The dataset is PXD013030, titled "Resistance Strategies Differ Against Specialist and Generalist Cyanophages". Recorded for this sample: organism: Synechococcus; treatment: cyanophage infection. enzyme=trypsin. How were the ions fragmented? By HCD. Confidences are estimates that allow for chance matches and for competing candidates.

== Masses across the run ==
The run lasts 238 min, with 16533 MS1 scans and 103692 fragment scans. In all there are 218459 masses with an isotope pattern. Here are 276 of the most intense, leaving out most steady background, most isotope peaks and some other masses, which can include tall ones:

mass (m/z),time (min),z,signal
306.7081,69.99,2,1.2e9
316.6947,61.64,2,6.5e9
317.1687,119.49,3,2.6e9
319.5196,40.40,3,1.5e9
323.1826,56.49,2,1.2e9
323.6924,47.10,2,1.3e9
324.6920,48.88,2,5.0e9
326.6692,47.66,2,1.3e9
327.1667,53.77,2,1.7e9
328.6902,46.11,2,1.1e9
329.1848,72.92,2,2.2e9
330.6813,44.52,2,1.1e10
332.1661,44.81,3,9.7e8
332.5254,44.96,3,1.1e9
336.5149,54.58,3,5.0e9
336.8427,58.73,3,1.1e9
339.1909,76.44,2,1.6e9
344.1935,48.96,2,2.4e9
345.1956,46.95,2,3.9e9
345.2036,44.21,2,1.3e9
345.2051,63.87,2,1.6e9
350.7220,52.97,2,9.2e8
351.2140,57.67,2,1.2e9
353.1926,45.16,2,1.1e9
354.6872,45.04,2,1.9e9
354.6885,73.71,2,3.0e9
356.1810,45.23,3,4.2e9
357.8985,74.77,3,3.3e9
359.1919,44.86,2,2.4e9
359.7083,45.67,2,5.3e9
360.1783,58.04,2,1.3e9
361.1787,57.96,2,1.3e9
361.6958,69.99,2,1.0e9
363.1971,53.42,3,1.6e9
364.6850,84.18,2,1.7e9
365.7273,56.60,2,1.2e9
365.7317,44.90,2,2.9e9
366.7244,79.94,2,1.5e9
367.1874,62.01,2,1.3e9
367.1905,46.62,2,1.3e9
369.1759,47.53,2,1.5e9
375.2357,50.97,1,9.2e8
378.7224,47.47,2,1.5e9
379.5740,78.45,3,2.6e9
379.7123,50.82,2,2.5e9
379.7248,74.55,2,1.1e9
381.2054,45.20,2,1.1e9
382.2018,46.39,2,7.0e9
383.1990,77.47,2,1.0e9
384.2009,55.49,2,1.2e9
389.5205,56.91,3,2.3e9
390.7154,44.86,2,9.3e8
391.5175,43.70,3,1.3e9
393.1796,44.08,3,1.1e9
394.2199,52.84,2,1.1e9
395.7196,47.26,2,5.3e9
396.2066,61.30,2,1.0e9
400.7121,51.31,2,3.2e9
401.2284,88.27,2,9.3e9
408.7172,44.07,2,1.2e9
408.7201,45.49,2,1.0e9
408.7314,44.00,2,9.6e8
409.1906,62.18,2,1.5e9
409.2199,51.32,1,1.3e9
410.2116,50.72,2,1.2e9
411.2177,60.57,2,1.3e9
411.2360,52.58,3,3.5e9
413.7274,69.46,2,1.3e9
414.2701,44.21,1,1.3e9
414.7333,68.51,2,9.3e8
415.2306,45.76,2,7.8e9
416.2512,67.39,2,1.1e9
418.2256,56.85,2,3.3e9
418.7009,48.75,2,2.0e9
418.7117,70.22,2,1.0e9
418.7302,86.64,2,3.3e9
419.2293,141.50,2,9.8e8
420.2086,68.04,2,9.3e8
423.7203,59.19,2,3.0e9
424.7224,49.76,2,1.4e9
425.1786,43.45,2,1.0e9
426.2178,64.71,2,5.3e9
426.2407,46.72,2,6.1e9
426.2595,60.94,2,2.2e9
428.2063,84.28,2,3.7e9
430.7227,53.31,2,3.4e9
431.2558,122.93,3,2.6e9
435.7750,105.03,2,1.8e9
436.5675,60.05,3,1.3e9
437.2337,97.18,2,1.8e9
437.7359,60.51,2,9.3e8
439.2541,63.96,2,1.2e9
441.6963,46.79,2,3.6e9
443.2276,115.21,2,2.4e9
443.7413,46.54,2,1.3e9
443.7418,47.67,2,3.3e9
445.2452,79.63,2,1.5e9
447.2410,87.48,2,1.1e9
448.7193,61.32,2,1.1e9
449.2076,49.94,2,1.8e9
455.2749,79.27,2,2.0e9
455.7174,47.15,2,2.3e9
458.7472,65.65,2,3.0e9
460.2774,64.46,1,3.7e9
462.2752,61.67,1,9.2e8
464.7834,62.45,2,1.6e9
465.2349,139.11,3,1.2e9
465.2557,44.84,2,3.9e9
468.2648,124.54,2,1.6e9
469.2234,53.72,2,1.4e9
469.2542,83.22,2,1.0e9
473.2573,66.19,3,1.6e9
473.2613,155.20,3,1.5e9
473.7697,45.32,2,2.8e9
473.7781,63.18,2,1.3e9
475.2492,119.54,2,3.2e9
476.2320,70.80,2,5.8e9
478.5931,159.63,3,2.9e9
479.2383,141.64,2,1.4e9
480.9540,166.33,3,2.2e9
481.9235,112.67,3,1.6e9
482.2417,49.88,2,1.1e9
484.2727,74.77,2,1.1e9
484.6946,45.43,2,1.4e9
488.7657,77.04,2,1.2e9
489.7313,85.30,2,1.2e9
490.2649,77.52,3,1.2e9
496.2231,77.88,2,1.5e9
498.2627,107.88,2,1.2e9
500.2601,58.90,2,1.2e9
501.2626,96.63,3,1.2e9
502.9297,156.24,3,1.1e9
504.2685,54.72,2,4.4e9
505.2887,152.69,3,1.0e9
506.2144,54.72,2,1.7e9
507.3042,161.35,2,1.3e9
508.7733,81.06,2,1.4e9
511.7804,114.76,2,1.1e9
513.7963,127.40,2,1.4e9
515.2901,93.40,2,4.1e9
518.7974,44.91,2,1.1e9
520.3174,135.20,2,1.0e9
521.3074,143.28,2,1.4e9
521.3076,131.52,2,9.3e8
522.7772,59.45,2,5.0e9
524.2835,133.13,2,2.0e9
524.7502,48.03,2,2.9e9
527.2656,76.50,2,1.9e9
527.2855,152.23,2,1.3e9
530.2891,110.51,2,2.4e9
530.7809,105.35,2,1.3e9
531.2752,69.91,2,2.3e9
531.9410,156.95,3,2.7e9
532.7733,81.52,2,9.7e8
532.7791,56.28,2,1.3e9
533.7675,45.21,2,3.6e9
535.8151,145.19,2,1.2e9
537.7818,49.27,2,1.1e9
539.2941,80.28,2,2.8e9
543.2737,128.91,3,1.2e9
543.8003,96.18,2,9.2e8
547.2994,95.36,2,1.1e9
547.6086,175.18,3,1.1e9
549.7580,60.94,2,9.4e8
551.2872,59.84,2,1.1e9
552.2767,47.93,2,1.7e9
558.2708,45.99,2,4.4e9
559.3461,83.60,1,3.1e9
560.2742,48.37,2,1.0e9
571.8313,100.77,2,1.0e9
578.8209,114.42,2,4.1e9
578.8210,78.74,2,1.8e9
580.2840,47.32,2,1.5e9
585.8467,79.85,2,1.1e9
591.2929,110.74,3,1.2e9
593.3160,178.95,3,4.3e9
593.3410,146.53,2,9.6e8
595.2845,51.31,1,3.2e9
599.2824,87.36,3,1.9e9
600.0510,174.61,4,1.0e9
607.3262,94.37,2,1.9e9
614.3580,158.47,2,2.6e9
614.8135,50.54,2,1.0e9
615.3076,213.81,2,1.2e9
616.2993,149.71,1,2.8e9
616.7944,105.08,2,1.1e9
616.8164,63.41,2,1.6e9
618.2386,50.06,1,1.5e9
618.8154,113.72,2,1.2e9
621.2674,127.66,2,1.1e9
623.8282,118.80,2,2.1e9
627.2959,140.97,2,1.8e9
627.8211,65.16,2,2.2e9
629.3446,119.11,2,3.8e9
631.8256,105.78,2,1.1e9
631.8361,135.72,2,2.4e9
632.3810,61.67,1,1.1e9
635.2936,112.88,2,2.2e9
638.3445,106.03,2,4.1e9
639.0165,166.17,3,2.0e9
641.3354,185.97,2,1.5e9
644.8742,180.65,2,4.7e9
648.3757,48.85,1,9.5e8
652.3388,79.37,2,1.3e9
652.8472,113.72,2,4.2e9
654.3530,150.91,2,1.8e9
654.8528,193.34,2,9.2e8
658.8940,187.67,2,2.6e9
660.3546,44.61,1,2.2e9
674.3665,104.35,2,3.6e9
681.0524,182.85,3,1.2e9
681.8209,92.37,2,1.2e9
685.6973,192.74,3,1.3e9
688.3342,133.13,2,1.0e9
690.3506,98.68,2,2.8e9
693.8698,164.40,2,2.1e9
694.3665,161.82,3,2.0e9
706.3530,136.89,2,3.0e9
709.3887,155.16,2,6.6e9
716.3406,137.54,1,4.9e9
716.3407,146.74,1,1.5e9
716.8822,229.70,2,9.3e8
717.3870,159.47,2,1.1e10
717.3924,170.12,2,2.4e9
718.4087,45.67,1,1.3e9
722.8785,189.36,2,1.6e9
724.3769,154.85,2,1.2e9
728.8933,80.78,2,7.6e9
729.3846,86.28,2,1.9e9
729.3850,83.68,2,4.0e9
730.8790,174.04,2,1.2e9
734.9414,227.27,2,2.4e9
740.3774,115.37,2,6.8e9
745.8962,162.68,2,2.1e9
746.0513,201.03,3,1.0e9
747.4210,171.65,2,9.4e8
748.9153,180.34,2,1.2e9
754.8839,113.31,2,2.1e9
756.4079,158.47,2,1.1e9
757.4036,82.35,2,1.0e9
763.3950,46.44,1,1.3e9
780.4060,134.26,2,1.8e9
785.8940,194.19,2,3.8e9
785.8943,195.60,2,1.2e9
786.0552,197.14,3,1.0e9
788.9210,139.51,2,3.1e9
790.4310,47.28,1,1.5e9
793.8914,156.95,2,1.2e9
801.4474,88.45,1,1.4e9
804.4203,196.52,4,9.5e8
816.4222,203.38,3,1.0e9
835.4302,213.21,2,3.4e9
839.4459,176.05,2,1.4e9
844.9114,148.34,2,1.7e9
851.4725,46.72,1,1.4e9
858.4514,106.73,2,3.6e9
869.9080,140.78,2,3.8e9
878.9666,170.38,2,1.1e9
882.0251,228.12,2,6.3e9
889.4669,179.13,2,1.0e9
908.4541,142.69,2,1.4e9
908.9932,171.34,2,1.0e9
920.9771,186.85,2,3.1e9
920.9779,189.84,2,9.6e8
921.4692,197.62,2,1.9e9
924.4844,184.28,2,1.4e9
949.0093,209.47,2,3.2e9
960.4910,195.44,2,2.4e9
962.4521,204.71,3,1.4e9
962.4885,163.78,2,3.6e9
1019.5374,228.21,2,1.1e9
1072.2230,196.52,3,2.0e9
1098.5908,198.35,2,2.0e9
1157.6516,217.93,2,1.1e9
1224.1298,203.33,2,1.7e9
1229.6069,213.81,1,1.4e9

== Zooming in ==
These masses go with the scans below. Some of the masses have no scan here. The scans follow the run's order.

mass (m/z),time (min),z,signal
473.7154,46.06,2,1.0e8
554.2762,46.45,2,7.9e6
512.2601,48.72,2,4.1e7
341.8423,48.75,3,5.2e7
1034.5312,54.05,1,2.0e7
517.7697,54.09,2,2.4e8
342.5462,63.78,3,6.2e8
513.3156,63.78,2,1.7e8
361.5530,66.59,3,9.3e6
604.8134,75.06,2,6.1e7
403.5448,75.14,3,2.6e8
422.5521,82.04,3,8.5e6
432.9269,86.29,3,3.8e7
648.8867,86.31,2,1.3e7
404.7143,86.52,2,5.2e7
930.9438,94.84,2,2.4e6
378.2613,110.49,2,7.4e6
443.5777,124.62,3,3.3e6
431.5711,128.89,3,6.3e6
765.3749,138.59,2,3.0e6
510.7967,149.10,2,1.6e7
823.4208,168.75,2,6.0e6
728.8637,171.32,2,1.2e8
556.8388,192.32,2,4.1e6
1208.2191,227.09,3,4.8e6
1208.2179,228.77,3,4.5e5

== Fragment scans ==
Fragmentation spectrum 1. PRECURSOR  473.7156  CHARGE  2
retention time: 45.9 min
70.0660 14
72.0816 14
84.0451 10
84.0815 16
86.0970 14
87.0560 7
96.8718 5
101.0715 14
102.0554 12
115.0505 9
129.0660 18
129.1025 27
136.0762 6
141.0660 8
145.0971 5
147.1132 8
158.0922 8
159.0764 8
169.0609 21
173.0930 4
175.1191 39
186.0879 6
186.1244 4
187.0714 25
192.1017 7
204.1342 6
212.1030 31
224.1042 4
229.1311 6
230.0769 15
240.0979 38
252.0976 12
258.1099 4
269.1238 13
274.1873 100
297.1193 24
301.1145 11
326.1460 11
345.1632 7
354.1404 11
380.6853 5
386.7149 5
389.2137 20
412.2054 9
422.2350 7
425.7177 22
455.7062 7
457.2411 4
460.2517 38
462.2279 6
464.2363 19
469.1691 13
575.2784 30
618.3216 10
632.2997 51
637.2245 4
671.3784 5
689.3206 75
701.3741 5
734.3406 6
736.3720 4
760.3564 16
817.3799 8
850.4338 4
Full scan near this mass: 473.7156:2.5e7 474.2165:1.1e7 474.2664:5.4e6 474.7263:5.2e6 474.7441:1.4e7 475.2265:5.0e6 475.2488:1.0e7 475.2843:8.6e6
Peak identities: y1 +R 175.1191, y2 +V 274.1873, y3 +D 389.2137, y4 +A 460.2517, y5 +D 575.2784, y6 +G 632.2997, y7 +G 689.3206, y7(2+) 345.1632, y8 +A 760.3564, y8(2+) 380.6853, y9 +G 817.3799, b2 +EG 187.0714, b3 +A 258.1099, y1-NH3 158.0922, b2-H2O 169.0609, b3-H2O 240.0979, b4-H2O 297.1193, b5-H2O 354.1404, b6-H2O 469.1691, a1 102.0554, a2 159.0764, GG-CO internal 87.0560, GA-CO internal 101.0715, GG internal 115.0505, GA internal 129.0660, GAG internal 186.0879, GGD internal 230.0769, AGGD internal 301.1145, Imm-V 72.0816, Imm-E-H2O 84.0451
Putative peptide: EGAGGDADVR
Confidence: very strong
Runners-up: none in contention

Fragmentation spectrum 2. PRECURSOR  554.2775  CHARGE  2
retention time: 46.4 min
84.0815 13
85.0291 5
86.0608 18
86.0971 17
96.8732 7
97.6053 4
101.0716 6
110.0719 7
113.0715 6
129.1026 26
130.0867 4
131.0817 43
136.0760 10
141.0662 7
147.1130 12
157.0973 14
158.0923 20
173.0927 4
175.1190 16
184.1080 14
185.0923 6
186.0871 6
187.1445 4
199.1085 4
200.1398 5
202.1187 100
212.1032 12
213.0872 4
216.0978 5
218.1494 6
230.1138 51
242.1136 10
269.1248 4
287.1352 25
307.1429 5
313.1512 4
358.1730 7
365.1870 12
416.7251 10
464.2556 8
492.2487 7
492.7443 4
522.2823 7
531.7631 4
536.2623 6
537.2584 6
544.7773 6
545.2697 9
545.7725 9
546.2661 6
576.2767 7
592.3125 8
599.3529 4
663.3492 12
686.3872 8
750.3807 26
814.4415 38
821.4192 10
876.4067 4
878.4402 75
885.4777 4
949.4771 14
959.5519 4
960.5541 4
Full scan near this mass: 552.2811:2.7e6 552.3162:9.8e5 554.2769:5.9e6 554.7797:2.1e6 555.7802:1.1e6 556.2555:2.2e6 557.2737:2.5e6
Peak identities: y1 +K 147.1130, y2 +A 218.1494, y3 +M(+15.99) 365.1870, y4 +V 464.2556, y5 +Q 592.3125, y6 +A 663.3492, y7 +S 750.3807, y8 +A 821.4192, y9 +G 878.4402, y10 +A 949.4771, b2 +(+57.02)-TA 230.1138, b3 +G 287.1352, b4 +A 358.1730, y1-H2O 129.1026, y1-NH3 130.0867, y2-H2O 200.1398, y6-CH4SO 599.3529, y7-CH4SO 686.3872, y9-CH4SO 814.4415, y10-CH4SO 885.4777, b2-H2O 212.1032, b3-H2O 269.1248, a1 131.0817, a2 202.1187, precursor-H2O(2+) 545.2697, GAS internal 216.0978, Imm-K-NH3 84.0815, Imm-Q 101.0716, precursor-H2O(2+) isotope 545.7725
Putative peptide: (+57.02)-TAGASAQVM(+15.99)AK
Confidence: moderate
Runners-up: none in contention

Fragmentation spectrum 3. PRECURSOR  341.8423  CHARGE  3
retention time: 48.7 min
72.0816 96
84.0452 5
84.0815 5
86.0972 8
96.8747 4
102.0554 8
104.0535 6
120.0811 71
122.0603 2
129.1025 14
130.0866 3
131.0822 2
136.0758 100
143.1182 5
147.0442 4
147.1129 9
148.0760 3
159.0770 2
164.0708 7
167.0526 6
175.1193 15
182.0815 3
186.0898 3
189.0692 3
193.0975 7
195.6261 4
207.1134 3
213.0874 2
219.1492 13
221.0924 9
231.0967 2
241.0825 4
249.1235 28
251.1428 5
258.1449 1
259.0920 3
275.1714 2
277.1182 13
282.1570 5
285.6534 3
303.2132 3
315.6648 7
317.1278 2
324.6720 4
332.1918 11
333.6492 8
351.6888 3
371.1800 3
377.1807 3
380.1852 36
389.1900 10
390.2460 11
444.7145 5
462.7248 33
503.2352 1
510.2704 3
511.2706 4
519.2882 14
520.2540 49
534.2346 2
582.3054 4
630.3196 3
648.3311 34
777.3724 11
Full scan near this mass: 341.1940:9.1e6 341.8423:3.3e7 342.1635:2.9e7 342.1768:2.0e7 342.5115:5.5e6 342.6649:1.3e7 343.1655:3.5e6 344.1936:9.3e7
Peak identities: y1 +R 175.1193, y2 +K 303.2132, y3 +S 390.2460, y3(2+) 195.6261, y4 +E 519.2882, y5 +E 648.3311, y5(2+) 324.6720, y6 +E 777.3724, y6(2+) 389.1900, y7(2+) +F 462.7248, y4-H2O(2+) 251.1428, y5-H2O 630.3196, y5-H2O(2+) 315.6648, y6-H2O(2+) 380.1852, a2 219.1492, EE-CO internal 231.0967, EE-H2O internal 241.0825, FE-CO internal 249.1235, EE internal 259.0920, FE internal 277.1182, Imm-V 72.0816, Imm-E-H2O 84.0452, Imm-K-NH3 84.0815, Imm-E 102.0554, Imm-F 120.0811
Putative peptide: VFEEESKR
Confidence: very strong
Runners-up: none in contention

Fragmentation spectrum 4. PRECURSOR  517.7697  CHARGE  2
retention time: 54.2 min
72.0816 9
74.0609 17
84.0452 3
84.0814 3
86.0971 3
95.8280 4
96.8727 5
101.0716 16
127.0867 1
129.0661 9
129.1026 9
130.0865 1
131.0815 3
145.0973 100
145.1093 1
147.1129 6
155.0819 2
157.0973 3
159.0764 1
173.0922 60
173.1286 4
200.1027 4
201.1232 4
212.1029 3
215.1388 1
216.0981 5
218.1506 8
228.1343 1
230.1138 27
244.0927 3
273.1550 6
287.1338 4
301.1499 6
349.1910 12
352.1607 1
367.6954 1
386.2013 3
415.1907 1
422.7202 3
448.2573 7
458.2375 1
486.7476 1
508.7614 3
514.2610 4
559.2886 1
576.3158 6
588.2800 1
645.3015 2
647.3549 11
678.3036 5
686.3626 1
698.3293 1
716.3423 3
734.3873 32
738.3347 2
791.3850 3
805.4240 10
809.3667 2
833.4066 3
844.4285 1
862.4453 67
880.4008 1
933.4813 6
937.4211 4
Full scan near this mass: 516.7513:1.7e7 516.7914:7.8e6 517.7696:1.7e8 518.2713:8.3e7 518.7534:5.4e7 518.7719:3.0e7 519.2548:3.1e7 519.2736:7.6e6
Peak identities: y1 +K 147.1129, y2 +A 218.1506, y3 +M 349.1910, y4 +V 448.2573, y5 +Q 576.3158, y6 +A 647.3549, y7 +S 734.3873, y7(2+) 367.6954, y8 +A 805.4240, y9 +G 862.4453, y10 +A 933.4813, b2 +TA 173.0922, b3 +G 230.1138, b4 +A 301.1499, y1-H2O 129.1026, y1-NH3 130.0865, y2-NH3 201.1232, y5-NH3 559.2886, y9-H2O 844.4285, y9-H2O(2+) 422.7202, y10-H2O(2+) 458.2375, b2-H2O 155.0819, b3-H2O 212.1029, a1 74.0609, a2 145.0973, a4 273.1550, precursor-H2O(2+) 508.7614, AG internal 129.0661, AS-CO internal 131.0815, AS internal 159.0764, AQ internal 200.1027, GAS internal 216.0981, QV internal 228.1343, SAQ internal 287.1338, SAQV internal 386.2013, Imm-V 72.0816, Imm-Q-NH3 84.0452, Imm-K-NH3 84.0814, Imm-Q 101.0716
Putative peptide: TAGASAQVMAK
Confidence: very strong
Runners-up: none in contention

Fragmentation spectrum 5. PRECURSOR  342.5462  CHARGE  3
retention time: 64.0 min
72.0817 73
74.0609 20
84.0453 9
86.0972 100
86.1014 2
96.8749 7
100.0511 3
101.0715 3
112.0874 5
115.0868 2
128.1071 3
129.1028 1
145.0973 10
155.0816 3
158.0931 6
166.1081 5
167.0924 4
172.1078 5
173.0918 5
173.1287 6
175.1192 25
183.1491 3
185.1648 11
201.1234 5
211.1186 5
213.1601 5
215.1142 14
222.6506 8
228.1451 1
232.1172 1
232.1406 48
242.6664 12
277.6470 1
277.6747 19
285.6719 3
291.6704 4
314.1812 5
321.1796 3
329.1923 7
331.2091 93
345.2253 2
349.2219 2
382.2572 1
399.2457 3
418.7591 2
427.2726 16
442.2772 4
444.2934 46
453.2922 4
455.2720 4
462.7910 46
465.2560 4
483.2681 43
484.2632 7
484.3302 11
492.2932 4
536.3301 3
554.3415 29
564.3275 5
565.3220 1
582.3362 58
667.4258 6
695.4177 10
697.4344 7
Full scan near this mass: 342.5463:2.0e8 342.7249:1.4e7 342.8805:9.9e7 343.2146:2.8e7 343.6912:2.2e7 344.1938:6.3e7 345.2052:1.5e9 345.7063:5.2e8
Peak identities: y1 +R 175.1192, y2 +G 232.1406, y3 +V 331.2091, y3(2+) 166.1081, y4 +L 444.2934, y4(2+) 222.6506, y7 +PGV 697.4344, y7(2+) 349.2219, y8(2+) +R 427.2726, y9(2+) +A 462.7910, b2 +TA 173.0918, b3 +R 329.1923, b5 +PG 483.2681, b6 +V 582.3362, b6(2+) 291.6704, b7 +L 695.4177, y1-NH3 158.0931, y2-NH3 215.1142, y3-NH3 314.1812, y8-NH3(2+) 418.7591, b2-H2O 155.0816, b5-H2O 465.2560, b6-H2O 564.3275, a1 74.0609, a2 145.0973, a5 455.2720, a6 554.3415, a7 667.4258, VL-CO internal 185.1648, VL internal 213.1601, AR internal 228.1451, Imm-V 72.0817, Imm-L/I 86.0972, Imm-R-NH3 112.0874
Putative peptide: TARPGVLVGR
Confidence: very strong
Runners-up: none in contention

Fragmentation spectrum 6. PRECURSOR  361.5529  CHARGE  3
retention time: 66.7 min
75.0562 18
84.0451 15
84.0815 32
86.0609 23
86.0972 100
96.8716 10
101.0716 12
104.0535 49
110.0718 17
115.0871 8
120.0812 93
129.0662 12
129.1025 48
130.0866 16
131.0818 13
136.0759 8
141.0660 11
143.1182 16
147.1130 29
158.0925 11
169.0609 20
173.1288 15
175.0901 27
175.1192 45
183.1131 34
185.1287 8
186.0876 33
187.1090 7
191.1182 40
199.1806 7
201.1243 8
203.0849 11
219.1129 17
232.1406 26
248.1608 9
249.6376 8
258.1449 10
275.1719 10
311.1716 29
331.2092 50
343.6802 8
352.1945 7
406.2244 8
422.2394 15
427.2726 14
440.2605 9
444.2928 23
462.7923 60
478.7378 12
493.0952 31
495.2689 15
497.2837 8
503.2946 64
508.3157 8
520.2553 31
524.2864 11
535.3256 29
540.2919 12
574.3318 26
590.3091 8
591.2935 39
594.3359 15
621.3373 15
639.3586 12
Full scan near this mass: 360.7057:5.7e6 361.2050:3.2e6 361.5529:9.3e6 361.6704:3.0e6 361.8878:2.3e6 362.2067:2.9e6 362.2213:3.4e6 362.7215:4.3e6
Relative to scan 5, this peptide measures about 57.02 Da heavier. The peaks in common include scan 5's y1, y2, y3, y4, y8(2+) and y9(2+). Moved by the same mass: that scan's b5 to 540.2919, b6 to 639.3586.
Peak identities: y1 +R 175.1192, y2 +G 232.1406, y3 +V 331.2092, y4 +L 444.2928, y8(2+) 427.2726, y9(2+) +A 462.7923, b5 540.2919, b6 +V 639.3586, y1-NH3 158.0925, a1 131.0818, Imm-L/I 86.0972
Putative peptide: (+57.02)-TARPGVLVGR
Confidence: strong
Runners-up: none in contention

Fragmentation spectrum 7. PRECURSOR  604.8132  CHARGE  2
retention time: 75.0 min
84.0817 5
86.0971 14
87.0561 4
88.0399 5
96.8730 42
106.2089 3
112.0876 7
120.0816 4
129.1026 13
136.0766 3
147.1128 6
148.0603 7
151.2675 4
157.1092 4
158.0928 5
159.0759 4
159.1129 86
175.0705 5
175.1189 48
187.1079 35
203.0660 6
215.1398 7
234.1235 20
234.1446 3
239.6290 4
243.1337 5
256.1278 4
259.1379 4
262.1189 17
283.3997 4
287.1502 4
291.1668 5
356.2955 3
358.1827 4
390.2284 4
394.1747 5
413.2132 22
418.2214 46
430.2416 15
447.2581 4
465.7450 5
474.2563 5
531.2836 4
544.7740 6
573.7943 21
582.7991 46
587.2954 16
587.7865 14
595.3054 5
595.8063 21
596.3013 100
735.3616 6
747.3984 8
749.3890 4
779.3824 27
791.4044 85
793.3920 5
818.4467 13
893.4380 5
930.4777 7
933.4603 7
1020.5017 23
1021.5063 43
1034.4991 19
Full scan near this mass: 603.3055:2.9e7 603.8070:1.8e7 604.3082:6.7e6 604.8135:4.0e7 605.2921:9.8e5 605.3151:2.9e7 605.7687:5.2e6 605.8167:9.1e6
Peak identities: y1 +R 175.1189, y4 +PGT 430.2416, y5 +T 531.2836, y7 +PY 791.4044, y8(2+) +R 474.2563, b2 +NF 262.1189, b3 +R 418.2214, b6 +PYT 779.3824, b8 +PG 933.4603, b9 +T 1034.4991, y1-H2O 157.1092, y1-NH3 158.0928, y2-NH3 259.1379, y4-NH3 413.2132, y8-NH3 930.4777, y8-NH3(2+) 465.7450, a1 87.0561, a2 234.1235, a3 390.2284, precursor-H2O(2+) 595.8063, precursor-NH3(2+) 596.3013, GT internal 159.0759, TPG internal 256.1278, Imm-R-NH3 112.0876, Imm-F 120.0816, Imm-Y 136.0766
Putative peptide: NFRPYTPGTR
Confidence: very strong
Runners-up: none in contention

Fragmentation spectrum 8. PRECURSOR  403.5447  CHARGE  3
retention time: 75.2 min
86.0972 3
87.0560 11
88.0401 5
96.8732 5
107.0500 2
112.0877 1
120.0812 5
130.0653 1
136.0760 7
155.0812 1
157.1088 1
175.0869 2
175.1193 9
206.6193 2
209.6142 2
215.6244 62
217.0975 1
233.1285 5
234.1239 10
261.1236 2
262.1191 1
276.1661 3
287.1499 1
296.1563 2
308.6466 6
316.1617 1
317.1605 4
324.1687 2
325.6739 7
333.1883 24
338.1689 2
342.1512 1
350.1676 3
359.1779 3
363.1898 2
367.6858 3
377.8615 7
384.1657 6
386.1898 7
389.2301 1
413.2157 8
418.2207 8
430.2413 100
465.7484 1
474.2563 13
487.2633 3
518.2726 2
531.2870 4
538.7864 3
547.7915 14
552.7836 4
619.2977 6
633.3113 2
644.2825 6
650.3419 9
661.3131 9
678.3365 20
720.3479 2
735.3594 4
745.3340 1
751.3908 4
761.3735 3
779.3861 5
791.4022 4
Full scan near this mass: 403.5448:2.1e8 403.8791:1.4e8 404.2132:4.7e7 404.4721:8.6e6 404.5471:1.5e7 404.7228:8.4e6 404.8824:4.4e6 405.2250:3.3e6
The same neutral mass as scan 7, at another charge and at about the same time. Recurring here: scan 7's b2, b3, b6, y1, y4, y5, y7 and y8(2+).
Peak identities: y1 +R 175.1193, y2 +T 276.1661, y3 +G 333.1883, y4 +P 430.2413, y4(2+) 215.6244, y5 +T 531.2870, y7 +PY 791.4022, y8(2+) +R 474.2563, y9(2+) +F 547.7915, b2 +NF 262.1191, b3 +R 418.2207, b3(2+) 209.6142, b5 +PY 678.3365, b6 +T 779.3861, y1-H2O 157.1088, y3-NH3 316.1617, y4-NH3 413.2157, y4-H2O(2+) 206.6193, y8-NH3(2+) 465.7484, y9-H2O(2+) 538.7864, b5-NH3 661.3131, b6-H2O 761.3735, a1 87.0560, a2 234.1239, a5 650.3419, a6 751.3908, PG internal 155.0812, PY-CO internal 233.1285, PY internal 261.1236, RPYT internal 518.2726, Imm-R-NH3 112.0877, Imm-F 120.0812, Imm-Y 136.0760
Putative peptide: NFRPYTPGTR
Confidence: very strong
Runners-up: none in contention

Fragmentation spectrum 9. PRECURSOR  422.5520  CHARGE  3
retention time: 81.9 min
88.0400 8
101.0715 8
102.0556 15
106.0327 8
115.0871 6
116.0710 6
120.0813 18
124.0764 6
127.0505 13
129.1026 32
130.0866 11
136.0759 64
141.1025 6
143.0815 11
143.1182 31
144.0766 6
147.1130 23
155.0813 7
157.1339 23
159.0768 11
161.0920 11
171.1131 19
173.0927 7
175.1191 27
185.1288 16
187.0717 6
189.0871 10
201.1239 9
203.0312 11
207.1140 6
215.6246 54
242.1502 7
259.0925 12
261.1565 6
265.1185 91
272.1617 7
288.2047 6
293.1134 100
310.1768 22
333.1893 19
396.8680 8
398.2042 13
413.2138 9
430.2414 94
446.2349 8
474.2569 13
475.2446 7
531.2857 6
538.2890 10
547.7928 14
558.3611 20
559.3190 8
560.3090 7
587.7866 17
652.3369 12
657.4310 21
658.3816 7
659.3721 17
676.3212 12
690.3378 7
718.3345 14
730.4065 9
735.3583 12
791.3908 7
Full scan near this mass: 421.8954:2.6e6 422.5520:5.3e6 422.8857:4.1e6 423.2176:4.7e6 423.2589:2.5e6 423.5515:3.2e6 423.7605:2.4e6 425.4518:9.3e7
Compared with scan 8, the neutral mass is about 57.02 Da heavier. Recurring here: that scan's y1, y3, y4, y4(2+), y5, y8(2+) and y9(2+). Moved by the same mass: that scan's b3 to 475.2446, b5 to 735.3583.
Peak identities: y1 +R 175.1191, y3 +GT 333.1893, y4 +P 430.2414, y4(2+) 215.6246, y5 +T 531.2857, y8(2+) +RPY 474.2569, y9(2+) +F 547.7928, b3 +(+57.02)-NFR 475.2446, b5 +PY 735.3583, y4-NH3 413.2138, y4-NH3(2+) 207.1140, b5-NH3 718.3345, a1 144.0766, Imm-F 120.0813, Imm-Y 136.0759
Putative peptide: (+57.02)-NFRPYTPGTR
Confidence: moderate
Runners-up: none in contention

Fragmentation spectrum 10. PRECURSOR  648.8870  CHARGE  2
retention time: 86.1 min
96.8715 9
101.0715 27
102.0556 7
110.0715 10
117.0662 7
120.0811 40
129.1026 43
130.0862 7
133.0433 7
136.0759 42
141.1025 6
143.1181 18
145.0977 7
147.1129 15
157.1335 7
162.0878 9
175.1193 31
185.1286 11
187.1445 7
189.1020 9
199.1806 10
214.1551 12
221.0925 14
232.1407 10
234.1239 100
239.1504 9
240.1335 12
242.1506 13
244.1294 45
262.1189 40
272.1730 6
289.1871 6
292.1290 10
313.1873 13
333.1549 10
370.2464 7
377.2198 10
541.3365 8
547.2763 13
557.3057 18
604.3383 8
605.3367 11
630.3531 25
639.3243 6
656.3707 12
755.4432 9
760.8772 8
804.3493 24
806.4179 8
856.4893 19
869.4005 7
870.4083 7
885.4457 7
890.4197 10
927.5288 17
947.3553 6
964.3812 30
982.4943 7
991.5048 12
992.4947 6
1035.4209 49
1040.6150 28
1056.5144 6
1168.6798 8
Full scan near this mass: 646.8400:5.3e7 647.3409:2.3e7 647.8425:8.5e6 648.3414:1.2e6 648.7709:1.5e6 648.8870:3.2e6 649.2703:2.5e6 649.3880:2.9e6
Peak identities: y1 +R 175.1193, y2 +G 232.1407, y5 +PVE 557.3057, y6 +V 656.3707, y7 +V 755.4432, y8 +T 856.4893, y9 +A 927.5288, y10 +L 1040.6150, y11 +Q 1168.6798, b3 +KQL 370.2464, b2-H2O 239.1504, b2-NH3 240.1335, Imm-Q 101.0715, Imm-E 102.0556
Putative peptide: KQLATVVPVEGR
Confidence: very strong
Runners-up: none in contention

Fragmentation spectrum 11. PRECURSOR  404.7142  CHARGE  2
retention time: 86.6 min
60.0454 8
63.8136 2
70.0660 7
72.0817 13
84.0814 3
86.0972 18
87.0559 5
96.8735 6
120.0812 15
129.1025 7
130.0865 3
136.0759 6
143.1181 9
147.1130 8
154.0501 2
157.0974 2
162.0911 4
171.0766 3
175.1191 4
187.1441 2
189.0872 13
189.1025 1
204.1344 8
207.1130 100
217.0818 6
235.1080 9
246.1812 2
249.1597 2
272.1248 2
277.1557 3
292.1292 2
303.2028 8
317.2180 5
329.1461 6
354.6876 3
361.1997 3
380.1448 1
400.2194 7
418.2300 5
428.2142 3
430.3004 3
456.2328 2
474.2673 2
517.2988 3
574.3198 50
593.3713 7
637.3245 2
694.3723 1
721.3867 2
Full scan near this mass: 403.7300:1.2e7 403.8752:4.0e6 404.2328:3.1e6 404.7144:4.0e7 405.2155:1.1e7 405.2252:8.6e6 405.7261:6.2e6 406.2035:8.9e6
Peak identities: y1 +K 147.1130, y2 +V 246.1812, y3 +G 303.2028, y4 +D 418.2300, y5 +V 517.2988, y6 +G 574.3198, y7 +F 721.3867, y7(2+) 361.1997, b2 +SF 235.1080, b3 +G 292.1292, y1-H2O 129.1025, y1-NH3 130.0865, y4-H2O 400.2194, a1 60.0454, a2 207.1130, GV internal 157.0974, GVD internal 272.1248, GVDG internal 329.1461, Imm-V 72.0817, Imm-K-NH3 84.0814, Imm-F 120.0812
Putative peptide: SFGVDGVK
Confidence: very strong
Runners-up: none in contention

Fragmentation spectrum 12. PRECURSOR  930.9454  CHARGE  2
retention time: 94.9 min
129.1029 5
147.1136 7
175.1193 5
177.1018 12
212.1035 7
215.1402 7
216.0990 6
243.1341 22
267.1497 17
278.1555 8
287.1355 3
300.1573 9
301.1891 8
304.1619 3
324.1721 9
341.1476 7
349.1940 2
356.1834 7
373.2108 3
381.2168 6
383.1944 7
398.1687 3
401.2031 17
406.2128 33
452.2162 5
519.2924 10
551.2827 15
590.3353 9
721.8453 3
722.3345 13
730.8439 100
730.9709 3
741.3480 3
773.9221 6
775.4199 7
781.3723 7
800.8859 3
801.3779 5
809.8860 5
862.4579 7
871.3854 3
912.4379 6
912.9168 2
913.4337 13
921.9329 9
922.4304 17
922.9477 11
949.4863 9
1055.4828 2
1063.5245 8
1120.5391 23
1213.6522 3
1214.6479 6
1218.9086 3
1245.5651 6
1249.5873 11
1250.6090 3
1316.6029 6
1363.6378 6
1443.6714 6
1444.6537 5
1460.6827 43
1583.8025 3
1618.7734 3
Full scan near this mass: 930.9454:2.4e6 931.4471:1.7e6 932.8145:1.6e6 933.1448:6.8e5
Peak identities: y1 +K 147.1136, y2 +M 278.1555, y3 +A 349.1940, y4 +G 406.2128, y5 +I 519.2924, y6 +A 590.3353, y8 +GQ 775.4199, y9 +S 862.4579, y10 +S 949.4863, y11 +N 1063.5245, y12 +G 1120.5391, y13 +E 1249.5873, y14 +N 1363.6378, y15 +P 1460.6827, y15(2+) 730.8439, y16(2+) +T 781.3723, y17 +G 1618.7734, y17(2+) 809.8860, b2 +IE 243.1341, b3 +G 300.1573, b4 +T 401.2031, b7 +PNE 741.3480, y1-H2O 129.1029, y15-NH3 1443.6714, y15-H2O(2+) 721.8453, y15-NH3(2+) 722.3345, y17-H2O(2+) 800.8859, y17-NH3(2+) 801.3779, b4-H2O 383.1944, a2 215.1402, a4 373.2108, precursor-H2O(2+) 921.9329, precursor-NH3(2+) 922.4304, PN internal 212.1035, PNE internal 341.1476, PNEG internal 398.1687
Putative peptide: IEGTPNEGNSSGQAIGAMK
Confidence: very strong
Runners-up: none in contention

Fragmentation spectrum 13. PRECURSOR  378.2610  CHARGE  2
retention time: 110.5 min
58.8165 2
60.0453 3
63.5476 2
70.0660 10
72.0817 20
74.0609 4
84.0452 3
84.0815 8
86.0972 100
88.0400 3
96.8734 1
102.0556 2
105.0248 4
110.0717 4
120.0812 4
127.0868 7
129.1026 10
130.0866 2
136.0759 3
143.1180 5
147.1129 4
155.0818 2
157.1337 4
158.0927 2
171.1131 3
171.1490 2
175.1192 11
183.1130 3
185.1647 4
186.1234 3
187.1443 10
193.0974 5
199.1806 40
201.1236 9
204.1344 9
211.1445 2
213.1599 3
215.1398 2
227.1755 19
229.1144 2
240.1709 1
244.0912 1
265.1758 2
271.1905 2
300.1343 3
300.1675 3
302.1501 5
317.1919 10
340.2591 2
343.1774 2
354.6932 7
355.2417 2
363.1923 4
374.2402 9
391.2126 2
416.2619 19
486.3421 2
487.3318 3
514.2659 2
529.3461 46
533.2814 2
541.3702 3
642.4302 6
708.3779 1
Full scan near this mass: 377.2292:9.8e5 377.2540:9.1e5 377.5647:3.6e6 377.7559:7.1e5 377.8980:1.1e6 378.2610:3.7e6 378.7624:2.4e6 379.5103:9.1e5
Peak identities: y1 +R 175.1192, y3 +AA 317.1919, y4 +V 416.2619, y5 +L 529.3461, y5(2+) 265.1758, y6 +L 642.4302, b2 +LL 227.1755, b3 +L 340.2591, y1-NH3 158.0927, y3-NH3 300.1675, a2 199.1806, VA-CO internal 143.1180, VA internal 171.1131, LV-CO internal 185.1647, LV internal 213.1599, Imm-V 72.0817, Imm-L/I 86.0972
Putative peptide: LLLVAAR
Confidence: very strong
Runners-up: none in contention

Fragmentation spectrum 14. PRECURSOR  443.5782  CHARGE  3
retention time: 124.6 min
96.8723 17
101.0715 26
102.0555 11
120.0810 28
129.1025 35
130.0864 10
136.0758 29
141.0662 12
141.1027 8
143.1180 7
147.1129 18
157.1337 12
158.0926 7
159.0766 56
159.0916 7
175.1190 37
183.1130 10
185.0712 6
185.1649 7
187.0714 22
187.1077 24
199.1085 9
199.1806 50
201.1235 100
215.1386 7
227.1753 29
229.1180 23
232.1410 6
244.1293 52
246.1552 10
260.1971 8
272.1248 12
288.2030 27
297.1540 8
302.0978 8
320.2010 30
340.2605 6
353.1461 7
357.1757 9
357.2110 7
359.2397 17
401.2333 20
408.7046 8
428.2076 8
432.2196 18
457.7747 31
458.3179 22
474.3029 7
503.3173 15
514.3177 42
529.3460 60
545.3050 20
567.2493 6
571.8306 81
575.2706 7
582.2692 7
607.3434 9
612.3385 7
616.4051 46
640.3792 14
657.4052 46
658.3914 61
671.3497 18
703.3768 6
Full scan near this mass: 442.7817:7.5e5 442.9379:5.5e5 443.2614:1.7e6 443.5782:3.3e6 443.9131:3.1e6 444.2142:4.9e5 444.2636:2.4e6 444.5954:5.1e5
Peak identities: y1 +R 175.1190, y2 +I 288.2030, y6(2+) 401.2333, y7(2+) +I 457.7747, y8(2+) +L 514.3177, y9(2+) +D 571.8306, y10(2+) +A 607.3434, b2 +DA 187.0714, b3 +D 302.0978, y1-NH3 158.0926, a2 159.0766, Imm-E 102.0555
Putative peptide: DADLIVREEIR
Confidence: very strong
Runners-up: none in contention
Another precursor seems to contribute: DLQAVLAR (2+), giving b2 229.1180, y2 246.1552, b3 357.1757, y3 359.2397, y5 529.3460, y6 657.4052

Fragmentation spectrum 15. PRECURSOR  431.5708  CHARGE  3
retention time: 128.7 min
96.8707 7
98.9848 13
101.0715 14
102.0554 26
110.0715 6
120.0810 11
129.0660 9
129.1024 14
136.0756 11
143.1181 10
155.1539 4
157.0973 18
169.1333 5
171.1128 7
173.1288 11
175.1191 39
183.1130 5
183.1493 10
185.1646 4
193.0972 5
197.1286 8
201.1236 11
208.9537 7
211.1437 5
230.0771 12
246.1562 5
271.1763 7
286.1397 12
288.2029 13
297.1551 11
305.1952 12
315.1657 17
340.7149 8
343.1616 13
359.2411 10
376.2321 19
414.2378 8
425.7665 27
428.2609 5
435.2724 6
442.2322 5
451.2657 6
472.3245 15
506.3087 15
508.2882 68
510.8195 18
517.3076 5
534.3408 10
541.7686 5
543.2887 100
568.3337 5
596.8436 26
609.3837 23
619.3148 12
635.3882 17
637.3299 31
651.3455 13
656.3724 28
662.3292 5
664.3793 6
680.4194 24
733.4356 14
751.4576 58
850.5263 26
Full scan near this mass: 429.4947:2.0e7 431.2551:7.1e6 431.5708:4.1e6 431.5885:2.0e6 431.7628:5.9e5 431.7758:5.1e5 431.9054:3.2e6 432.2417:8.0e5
Peak identities: y1 +R 175.1191, y2 +I 288.2029, y3 +Y 451.2657, y4 +G 508.2882, y5 +E 637.3299, b4 428.2609, b5 +D 543.2887, b6 +L 656.3724, y2-NH3 271.1763, y5-H2O 619.3148, Imm-E 102.0554, Imm-Y 136.0756
Putative peptide: RIGTDLEGYIR
Confidence: very strong
Runners-up: none in contention

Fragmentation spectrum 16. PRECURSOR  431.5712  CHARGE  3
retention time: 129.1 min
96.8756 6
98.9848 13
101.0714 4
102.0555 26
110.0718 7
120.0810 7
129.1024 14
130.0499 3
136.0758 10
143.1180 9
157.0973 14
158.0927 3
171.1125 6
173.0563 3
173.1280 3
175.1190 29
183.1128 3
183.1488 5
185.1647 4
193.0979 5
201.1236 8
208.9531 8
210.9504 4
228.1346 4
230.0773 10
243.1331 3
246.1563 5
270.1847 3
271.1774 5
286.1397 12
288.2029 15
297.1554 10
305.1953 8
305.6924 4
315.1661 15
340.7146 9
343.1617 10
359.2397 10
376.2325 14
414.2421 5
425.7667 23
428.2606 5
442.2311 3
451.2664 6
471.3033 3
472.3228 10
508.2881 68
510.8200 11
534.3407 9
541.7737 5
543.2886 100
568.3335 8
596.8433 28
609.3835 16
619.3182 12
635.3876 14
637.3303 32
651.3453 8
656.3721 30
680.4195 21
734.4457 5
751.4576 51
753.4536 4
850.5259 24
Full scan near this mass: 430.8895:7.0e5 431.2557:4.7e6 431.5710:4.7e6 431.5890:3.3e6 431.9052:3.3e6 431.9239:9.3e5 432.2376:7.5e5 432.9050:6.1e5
Same precursor as scan 15 and at about the same time. Recurring here: scan 15's b4, b5, b6, y1, y2, y3, y4 and y5.
Peak identities: y1 +R 175.1190, y2 +I 288.2029, y3 +Y 451.2664, y4 +G 508.2881, y5 +E 637.3303, b4 428.2606, b5 +D 543.2886, b6 +L 656.3721, y1-NH3 158.0927, y2-NH3 271.1774, y5-H2O 619.3182, Imm-E 102.0555, Imm-Y 136.0758
Putative peptide: RIGTDLEGYIR
Confidence: very strong
Runners-up: none in contention

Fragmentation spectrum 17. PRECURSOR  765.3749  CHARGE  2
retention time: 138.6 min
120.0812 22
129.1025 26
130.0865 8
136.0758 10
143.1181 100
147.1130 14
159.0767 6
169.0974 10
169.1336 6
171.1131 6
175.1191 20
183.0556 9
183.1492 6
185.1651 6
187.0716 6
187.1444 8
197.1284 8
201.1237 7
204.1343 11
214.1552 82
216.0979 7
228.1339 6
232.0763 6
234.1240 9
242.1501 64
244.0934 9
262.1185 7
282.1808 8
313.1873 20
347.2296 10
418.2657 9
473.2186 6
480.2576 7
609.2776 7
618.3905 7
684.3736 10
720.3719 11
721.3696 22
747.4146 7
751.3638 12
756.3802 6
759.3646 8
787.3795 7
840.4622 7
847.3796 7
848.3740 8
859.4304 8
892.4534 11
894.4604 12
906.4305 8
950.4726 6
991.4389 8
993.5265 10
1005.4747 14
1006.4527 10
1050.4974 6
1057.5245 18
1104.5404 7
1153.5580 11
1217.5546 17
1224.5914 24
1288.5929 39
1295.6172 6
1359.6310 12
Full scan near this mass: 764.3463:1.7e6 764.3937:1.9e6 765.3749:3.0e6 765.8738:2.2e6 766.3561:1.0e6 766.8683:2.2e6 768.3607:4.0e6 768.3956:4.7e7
Peak identities: y1 +K 147.1130, y3 +SL 347.2296, y4 +A 418.2657, y8 894.4604, y9 +Y 1057.5245, y10 +C(+57.02) 1217.5546, y10(2+) 609.2776, y11 +A 1288.5929, y12 +A 1359.6310, b1 +(+57.02)-L 171.1131, b2 +A 242.1501, b3 +A 313.1873, b4 +C(+57.02) 473.2186, y1-H2O 129.1025, y1-NH3 130.0865, y9-CH4SO 993.5265, y10-CH4SO 1153.5580, y11-CH4SO 1224.5914, a1 143.1181, a2 214.1552, AS internal 159.0767, SL internal 201.1237, AC(+57.02) internal 232.0763, Imm-Y 136.0758
Putative peptide: (+57.02)-LAAC(+57.02)YM(+15.99)ESLASLK
Confidence: strong
Runners-up: none in contention

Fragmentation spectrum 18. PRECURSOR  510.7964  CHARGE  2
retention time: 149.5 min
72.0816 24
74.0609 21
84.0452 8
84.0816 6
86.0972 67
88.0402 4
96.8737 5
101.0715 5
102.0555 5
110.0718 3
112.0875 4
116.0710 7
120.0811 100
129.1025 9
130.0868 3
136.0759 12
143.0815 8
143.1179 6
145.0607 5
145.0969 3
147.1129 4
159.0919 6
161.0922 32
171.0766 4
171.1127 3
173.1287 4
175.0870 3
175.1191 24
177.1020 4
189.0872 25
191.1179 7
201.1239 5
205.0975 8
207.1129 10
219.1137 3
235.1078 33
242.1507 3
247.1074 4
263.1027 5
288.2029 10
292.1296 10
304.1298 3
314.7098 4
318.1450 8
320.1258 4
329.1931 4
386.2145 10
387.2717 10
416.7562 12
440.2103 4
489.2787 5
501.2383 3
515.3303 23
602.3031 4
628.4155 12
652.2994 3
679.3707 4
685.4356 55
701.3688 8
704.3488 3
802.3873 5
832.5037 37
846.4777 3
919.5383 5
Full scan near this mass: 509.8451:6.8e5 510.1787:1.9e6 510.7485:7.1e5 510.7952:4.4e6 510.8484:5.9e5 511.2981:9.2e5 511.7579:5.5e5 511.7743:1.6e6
Peak identities: y1 +R 175.1191, y2 +L 288.2029, y3 +V 387.2717, y4 +Q 515.3303, y5 +L 628.4155, y5(2+) 314.7098, y6 +G 685.4356, y7 +F 832.5037, y7(2+) 416.7562, y8 +S 919.5383, b2 +TS 189.0872, b8 846.4777, b2-H2O 171.0766, b3-H2O 318.1450, a1 74.0609, a2 161.0922, GL-CO internal 143.1179, GL internal 171.1127, FG-CO internal 177.1020, FG internal 205.0975, SF-CO internal 207.1129, SF internal 235.1078, LQ internal 242.1507, SFG internal 292.1296, Imm-V 72.0816, Imm-Q-NH3 84.0452, Imm-L/I 86.0972, Imm-Q 101.0715, Imm-R-NH3 112.0875, Imm-F 120.0811
Putative peptide: TSFGLQVLR
Confidence: very strong
Runners-up: none in contention

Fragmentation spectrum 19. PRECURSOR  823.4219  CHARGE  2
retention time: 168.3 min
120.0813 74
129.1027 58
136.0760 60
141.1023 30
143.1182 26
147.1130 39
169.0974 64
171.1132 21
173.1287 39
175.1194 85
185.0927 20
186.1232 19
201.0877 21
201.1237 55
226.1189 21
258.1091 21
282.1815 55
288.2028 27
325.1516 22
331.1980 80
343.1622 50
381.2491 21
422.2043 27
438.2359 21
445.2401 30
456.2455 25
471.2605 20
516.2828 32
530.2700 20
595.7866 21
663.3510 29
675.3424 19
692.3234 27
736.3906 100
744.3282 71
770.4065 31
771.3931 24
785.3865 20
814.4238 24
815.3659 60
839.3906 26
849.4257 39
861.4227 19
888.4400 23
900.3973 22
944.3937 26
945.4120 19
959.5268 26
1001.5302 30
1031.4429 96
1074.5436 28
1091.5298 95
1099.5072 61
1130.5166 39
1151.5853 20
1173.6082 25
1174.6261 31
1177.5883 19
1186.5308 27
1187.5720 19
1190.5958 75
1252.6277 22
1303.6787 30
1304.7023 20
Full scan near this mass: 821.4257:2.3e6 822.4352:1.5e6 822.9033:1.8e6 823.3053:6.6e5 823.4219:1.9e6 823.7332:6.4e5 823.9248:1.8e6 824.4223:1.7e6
Peak identities: y1 +K 147.1130, y3 +PS 331.1980, y4 +N 445.2401, y5 +A 516.2828, y6 +F 663.3510, y7 +W 849.4257, y9 +NQ 1091.5298, y10 +V 1190.5958, y11 +L 1303.6787, y13(2+) +PA 736.3906, b4 343.1622, b5 +L 456.2455, y1-H2O 129.1027, y14-NH3(2+) 771.3931, b4-H2O 325.1516, b5-H2O 438.2359, precursor-H2O(2+) 814.4238, PAL internal 282.1815, PALV internal 381.2491, Imm-F 120.0813
Putative peptide: SSPALVNQWFANPSK
Confidence: very strong
Runners-up: none in contention

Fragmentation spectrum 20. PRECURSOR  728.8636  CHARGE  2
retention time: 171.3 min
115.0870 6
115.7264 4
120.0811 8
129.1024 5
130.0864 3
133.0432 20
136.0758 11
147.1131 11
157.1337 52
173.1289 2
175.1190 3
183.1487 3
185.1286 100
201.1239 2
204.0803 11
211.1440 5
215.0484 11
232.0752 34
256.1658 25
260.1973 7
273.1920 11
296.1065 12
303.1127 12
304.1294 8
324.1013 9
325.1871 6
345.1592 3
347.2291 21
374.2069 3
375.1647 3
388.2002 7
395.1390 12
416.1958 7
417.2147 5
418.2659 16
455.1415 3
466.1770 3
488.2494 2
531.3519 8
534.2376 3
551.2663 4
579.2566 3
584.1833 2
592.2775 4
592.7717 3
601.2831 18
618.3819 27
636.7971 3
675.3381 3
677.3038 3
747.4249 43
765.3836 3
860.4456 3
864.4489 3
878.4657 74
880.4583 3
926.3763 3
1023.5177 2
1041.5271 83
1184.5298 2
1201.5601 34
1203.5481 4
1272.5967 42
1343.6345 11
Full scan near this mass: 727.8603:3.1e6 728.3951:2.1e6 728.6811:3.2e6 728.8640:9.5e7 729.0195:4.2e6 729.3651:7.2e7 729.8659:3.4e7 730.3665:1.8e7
Compared with scan 17, this peptide measures about 73.02 Da lighter. Recurring here: scan 17's y1, y3 and y4.
Peak identities: y1 +K 147.1131, y2 +L 260.1973, y3 +S 347.2291, y4 +A 418.2659, y5 +L 531.3519, y6 +S 618.3819, y7 +E 747.4249, y8 +M 878.4657, y9 +Y 1041.5271, y10 +C(+57.02) 1201.5601, y10(2+) 601.2831, y11 +A 1272.5967, y11(2+) 636.7971, y12 +A 1343.6345, b2 +LA 185.1286, b3 +A 256.1658, b4 +C(+57.02) 416.1958, b5 +Y 579.2566, b8 +MES 926.3763, y1-H2O 129.1024, y1-NH3 130.0864, y9-H2O 1023.5177, y10-NH3 1184.5298, y10-H2O(2+) 592.2775, y10-NH3(2+) 592.7717, a2 157.1337, a4 388.2002, a5 551.2663, SL-CO internal 173.1289, SL internal 201.1239, AC(+57.02)-CO internal 204.0803, AC(+57.02) internal 232.0752, C(+57.02)Y-CO internal 296.1065, AAC(+57.02) internal 303.1127, C(+57.02)Y internal 324.1013, AC(+57.02)Y internal 395.1390, C(+57.02)YM internal 455.1415, AAC(+57.02)Y internal 466.1770, C(+57.02)YME internal 584.1833, Imm-C(cam) 133.0432, Imm-Y 136.0758
Putative peptide: LAAC(+57.02)YMESLASLK
Confidence: very strong
Runners-up: none in contention

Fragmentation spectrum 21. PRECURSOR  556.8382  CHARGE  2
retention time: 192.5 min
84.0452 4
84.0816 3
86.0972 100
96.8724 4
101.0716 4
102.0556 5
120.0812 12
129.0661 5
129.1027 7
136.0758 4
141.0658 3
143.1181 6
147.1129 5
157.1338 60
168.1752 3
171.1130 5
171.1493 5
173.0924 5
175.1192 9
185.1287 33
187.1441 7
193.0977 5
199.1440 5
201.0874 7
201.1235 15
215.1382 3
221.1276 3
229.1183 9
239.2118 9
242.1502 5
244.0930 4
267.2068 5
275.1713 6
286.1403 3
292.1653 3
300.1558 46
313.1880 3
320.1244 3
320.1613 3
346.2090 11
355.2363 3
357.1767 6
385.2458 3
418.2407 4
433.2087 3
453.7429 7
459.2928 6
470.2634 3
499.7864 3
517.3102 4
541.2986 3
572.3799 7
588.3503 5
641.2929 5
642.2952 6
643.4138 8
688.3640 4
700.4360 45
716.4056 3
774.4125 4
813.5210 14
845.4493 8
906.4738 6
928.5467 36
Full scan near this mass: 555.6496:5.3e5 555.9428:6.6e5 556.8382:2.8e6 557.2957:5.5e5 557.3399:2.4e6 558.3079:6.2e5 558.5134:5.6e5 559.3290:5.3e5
Peak identities: y1 +K 147.1129, y3 +GA 275.1713, y4 +A 346.2090, y5 +I 459.2928, y6 +L 572.3799, y7 +A 643.4138, y8 +G 700.4360, y9 +L 813.5210, y10 +D 928.5467, b2 +AL 185.1287, b3 +D 300.1558, b5 +LG 470.2634, b6 +A 541.2986, y1-H2O 129.1027, y2-NH3 201.1235, a2 157.1338, GA-CO internal 101.0716, GA internal 129.0661, LG-CO internal 143.1181, LG internal 171.1130, LD internal 229.1183, LGA internal 242.1502, DLG internal 286.1403, IAGA internal 313.1880, LGAL internal 355.2363, DLGA internal 357.1767, Imm-K-NH3 84.0816, Imm-L/I 86.0972
Putative peptide: ALDLGALIAGAK
Confidence: very strong
Runners-up: none in contention

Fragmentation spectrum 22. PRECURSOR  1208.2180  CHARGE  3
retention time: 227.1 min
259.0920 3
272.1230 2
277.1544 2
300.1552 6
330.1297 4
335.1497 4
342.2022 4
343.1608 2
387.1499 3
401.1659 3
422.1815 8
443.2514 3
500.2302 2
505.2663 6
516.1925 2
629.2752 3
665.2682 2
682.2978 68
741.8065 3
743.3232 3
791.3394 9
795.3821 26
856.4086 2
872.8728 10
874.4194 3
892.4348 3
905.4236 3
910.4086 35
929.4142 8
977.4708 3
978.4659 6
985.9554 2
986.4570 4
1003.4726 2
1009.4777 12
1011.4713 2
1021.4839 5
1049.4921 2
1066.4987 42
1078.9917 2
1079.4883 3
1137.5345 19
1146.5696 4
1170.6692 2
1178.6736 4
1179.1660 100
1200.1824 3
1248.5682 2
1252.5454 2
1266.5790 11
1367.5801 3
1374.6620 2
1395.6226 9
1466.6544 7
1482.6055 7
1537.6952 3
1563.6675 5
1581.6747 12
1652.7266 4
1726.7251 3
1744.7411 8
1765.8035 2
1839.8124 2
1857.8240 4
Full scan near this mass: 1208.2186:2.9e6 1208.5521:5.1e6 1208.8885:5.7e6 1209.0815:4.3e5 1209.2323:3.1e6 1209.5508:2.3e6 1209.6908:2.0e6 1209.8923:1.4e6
Peak identities: y2 +C(+57.02)R 335.1497, y3 +S 422.1815, y5 +PY 682.2978, y6 +L 795.3821, y7 +D 910.4086, y8 +V 1009.4777, y9 +G 1066.4987, y10 +A 1137.5345, y11 +E 1266.5790, y12 +E 1395.6226, y13 +A 1466.6544, y14 +A 1537.6952, y15 +D 1652.7266, y16 +L 1765.8035, b4 443.2514, b9 892.4348, b10 +E 1021.4839, b12 +C(+57.02)A 1252.5454, b13 +D 1367.5801, b14 +D 1482.6055, b15 +V 1581.6747, b16 +Y 1744.7411, b17 +I 1857.8240, y5-NH3 665.2682, y11-H2O 1248.5682, b10-H2O 1003.4726, b15-H2O 1563.6675, b16-H2O 1726.7251, b17-H2O 1839.8124, EE internal 259.0920, AAE internal 272.1230, YI internal 277.1544, IEG internal 300.1552, DDV internal 330.1297, ILD internal 342.2022, AGVD internal 343.1608, DAAE internal 387.1499, ADDV internal 401.1659, YILD internal 505.2663
Putative peptide: ISIEGGSTFEC(+57.02)ADDVYILDAAEEAGVDLPYSC(+57.02)R
Confidence: very strong
Runners-up: none in contention

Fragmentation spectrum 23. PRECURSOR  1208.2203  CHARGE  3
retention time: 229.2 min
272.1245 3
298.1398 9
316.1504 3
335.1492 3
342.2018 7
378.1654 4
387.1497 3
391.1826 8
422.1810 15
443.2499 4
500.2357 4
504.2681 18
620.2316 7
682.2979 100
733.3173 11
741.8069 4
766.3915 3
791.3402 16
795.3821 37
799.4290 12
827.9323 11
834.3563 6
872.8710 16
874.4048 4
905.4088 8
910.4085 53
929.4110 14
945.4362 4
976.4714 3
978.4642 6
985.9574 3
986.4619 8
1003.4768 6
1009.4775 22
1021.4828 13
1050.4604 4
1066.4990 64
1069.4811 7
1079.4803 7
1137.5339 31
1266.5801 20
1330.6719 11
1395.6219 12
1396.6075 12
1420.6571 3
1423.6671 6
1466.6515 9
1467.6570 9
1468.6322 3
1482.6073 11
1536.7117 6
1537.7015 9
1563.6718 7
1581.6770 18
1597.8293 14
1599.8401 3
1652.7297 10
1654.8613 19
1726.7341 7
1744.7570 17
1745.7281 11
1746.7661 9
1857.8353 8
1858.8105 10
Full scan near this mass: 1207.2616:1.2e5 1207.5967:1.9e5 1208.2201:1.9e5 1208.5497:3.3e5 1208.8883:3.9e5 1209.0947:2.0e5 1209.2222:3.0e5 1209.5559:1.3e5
The same precursor as scan 22, but 2 min later. The peaks in common include scan 22's y8, y9, y10, y11, y12, y13, y14 and y15.
Peak identities: y2 +C(+57.02)R 335.1492, y3 +S 422.1810, y5 +PY 682.2979, y6 +L 795.3821, y7 +D 910.4085, y8 +V 1009.4775, y9 +G 1066.4990, y10 +A 1137.5339, y11 +E 1266.5801, y12 +E 1395.6219, y13 +A 1466.6515, y14 +A 1537.7015, y15 +D 1652.7297, b4 443.2499, b10 1021.4828, b14 1482.6073, b15 +V 1581.6770, b17 +YI 1857.8353, y16-H2O(2+) 874.4048, y32-NH3(2+) 1746.7661, b10-H2O 1003.4768, b15-H2O 1563.6718, b16-H2O 1726.7341, AAE internal 272.1245, ILD internal 342.2018, TFE internal 378.1654, DAAE internal 387.1497, y13 isotope 1467.6570
Putative peptide: ISIEGGSTFEC(+57.02)ADDVYILDAAEEAGVDLPYSC(+57.02)R
Confidence: strong
Runners-up: none in contention

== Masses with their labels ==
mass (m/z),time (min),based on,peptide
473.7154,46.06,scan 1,EGAGGDADVR
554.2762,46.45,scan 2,(+57.02)-TAGASAQVM(+15.99)AK (uncertain)
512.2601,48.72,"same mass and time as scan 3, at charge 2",VFEEESKR
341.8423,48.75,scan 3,VFEEESKR
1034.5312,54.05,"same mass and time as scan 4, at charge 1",TAGASAQVMAK
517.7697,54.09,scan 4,TAGASAQVMAK
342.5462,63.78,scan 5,TARPGVLVGR
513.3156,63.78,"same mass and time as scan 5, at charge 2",TARPGVLVGR
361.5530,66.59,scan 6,(+57.02)-TARPGVLVGR
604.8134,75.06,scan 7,NFRPYTPGTR
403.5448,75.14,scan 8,NFRPYTPGTR
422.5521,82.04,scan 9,(+57.02)-NFRPYTPGTR (uncertain)
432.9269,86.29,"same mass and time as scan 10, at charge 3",KQLATVVPVEGR
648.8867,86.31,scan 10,KQLATVVPVEGR
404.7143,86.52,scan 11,SFGVDGVK
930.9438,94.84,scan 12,IEGTPNEGNSSGQAIGAMK
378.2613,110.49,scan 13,LLLVAAR
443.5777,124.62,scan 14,DADLIVREEIR
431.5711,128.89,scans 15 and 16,RIGTDLEGYIR
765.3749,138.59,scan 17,(+57.02)-LAAC(+57.02)YM(+15.99)ESLASLK
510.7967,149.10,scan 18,TSFGLQVLR
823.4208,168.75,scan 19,SSPALVNQWFANPSK
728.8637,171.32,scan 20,LAAC(+57.02)YMESLASLK
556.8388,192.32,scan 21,ALDLGALIAGAK
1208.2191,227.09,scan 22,ISIEGGSTFEC(+57.02)ADDVYILDAAEEAGVDLPYSC(+57.02)R
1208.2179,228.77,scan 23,ISIEGGSTFEC(+57.02)ADDVYILDAAEEAGVDLPYSC(+57.02)R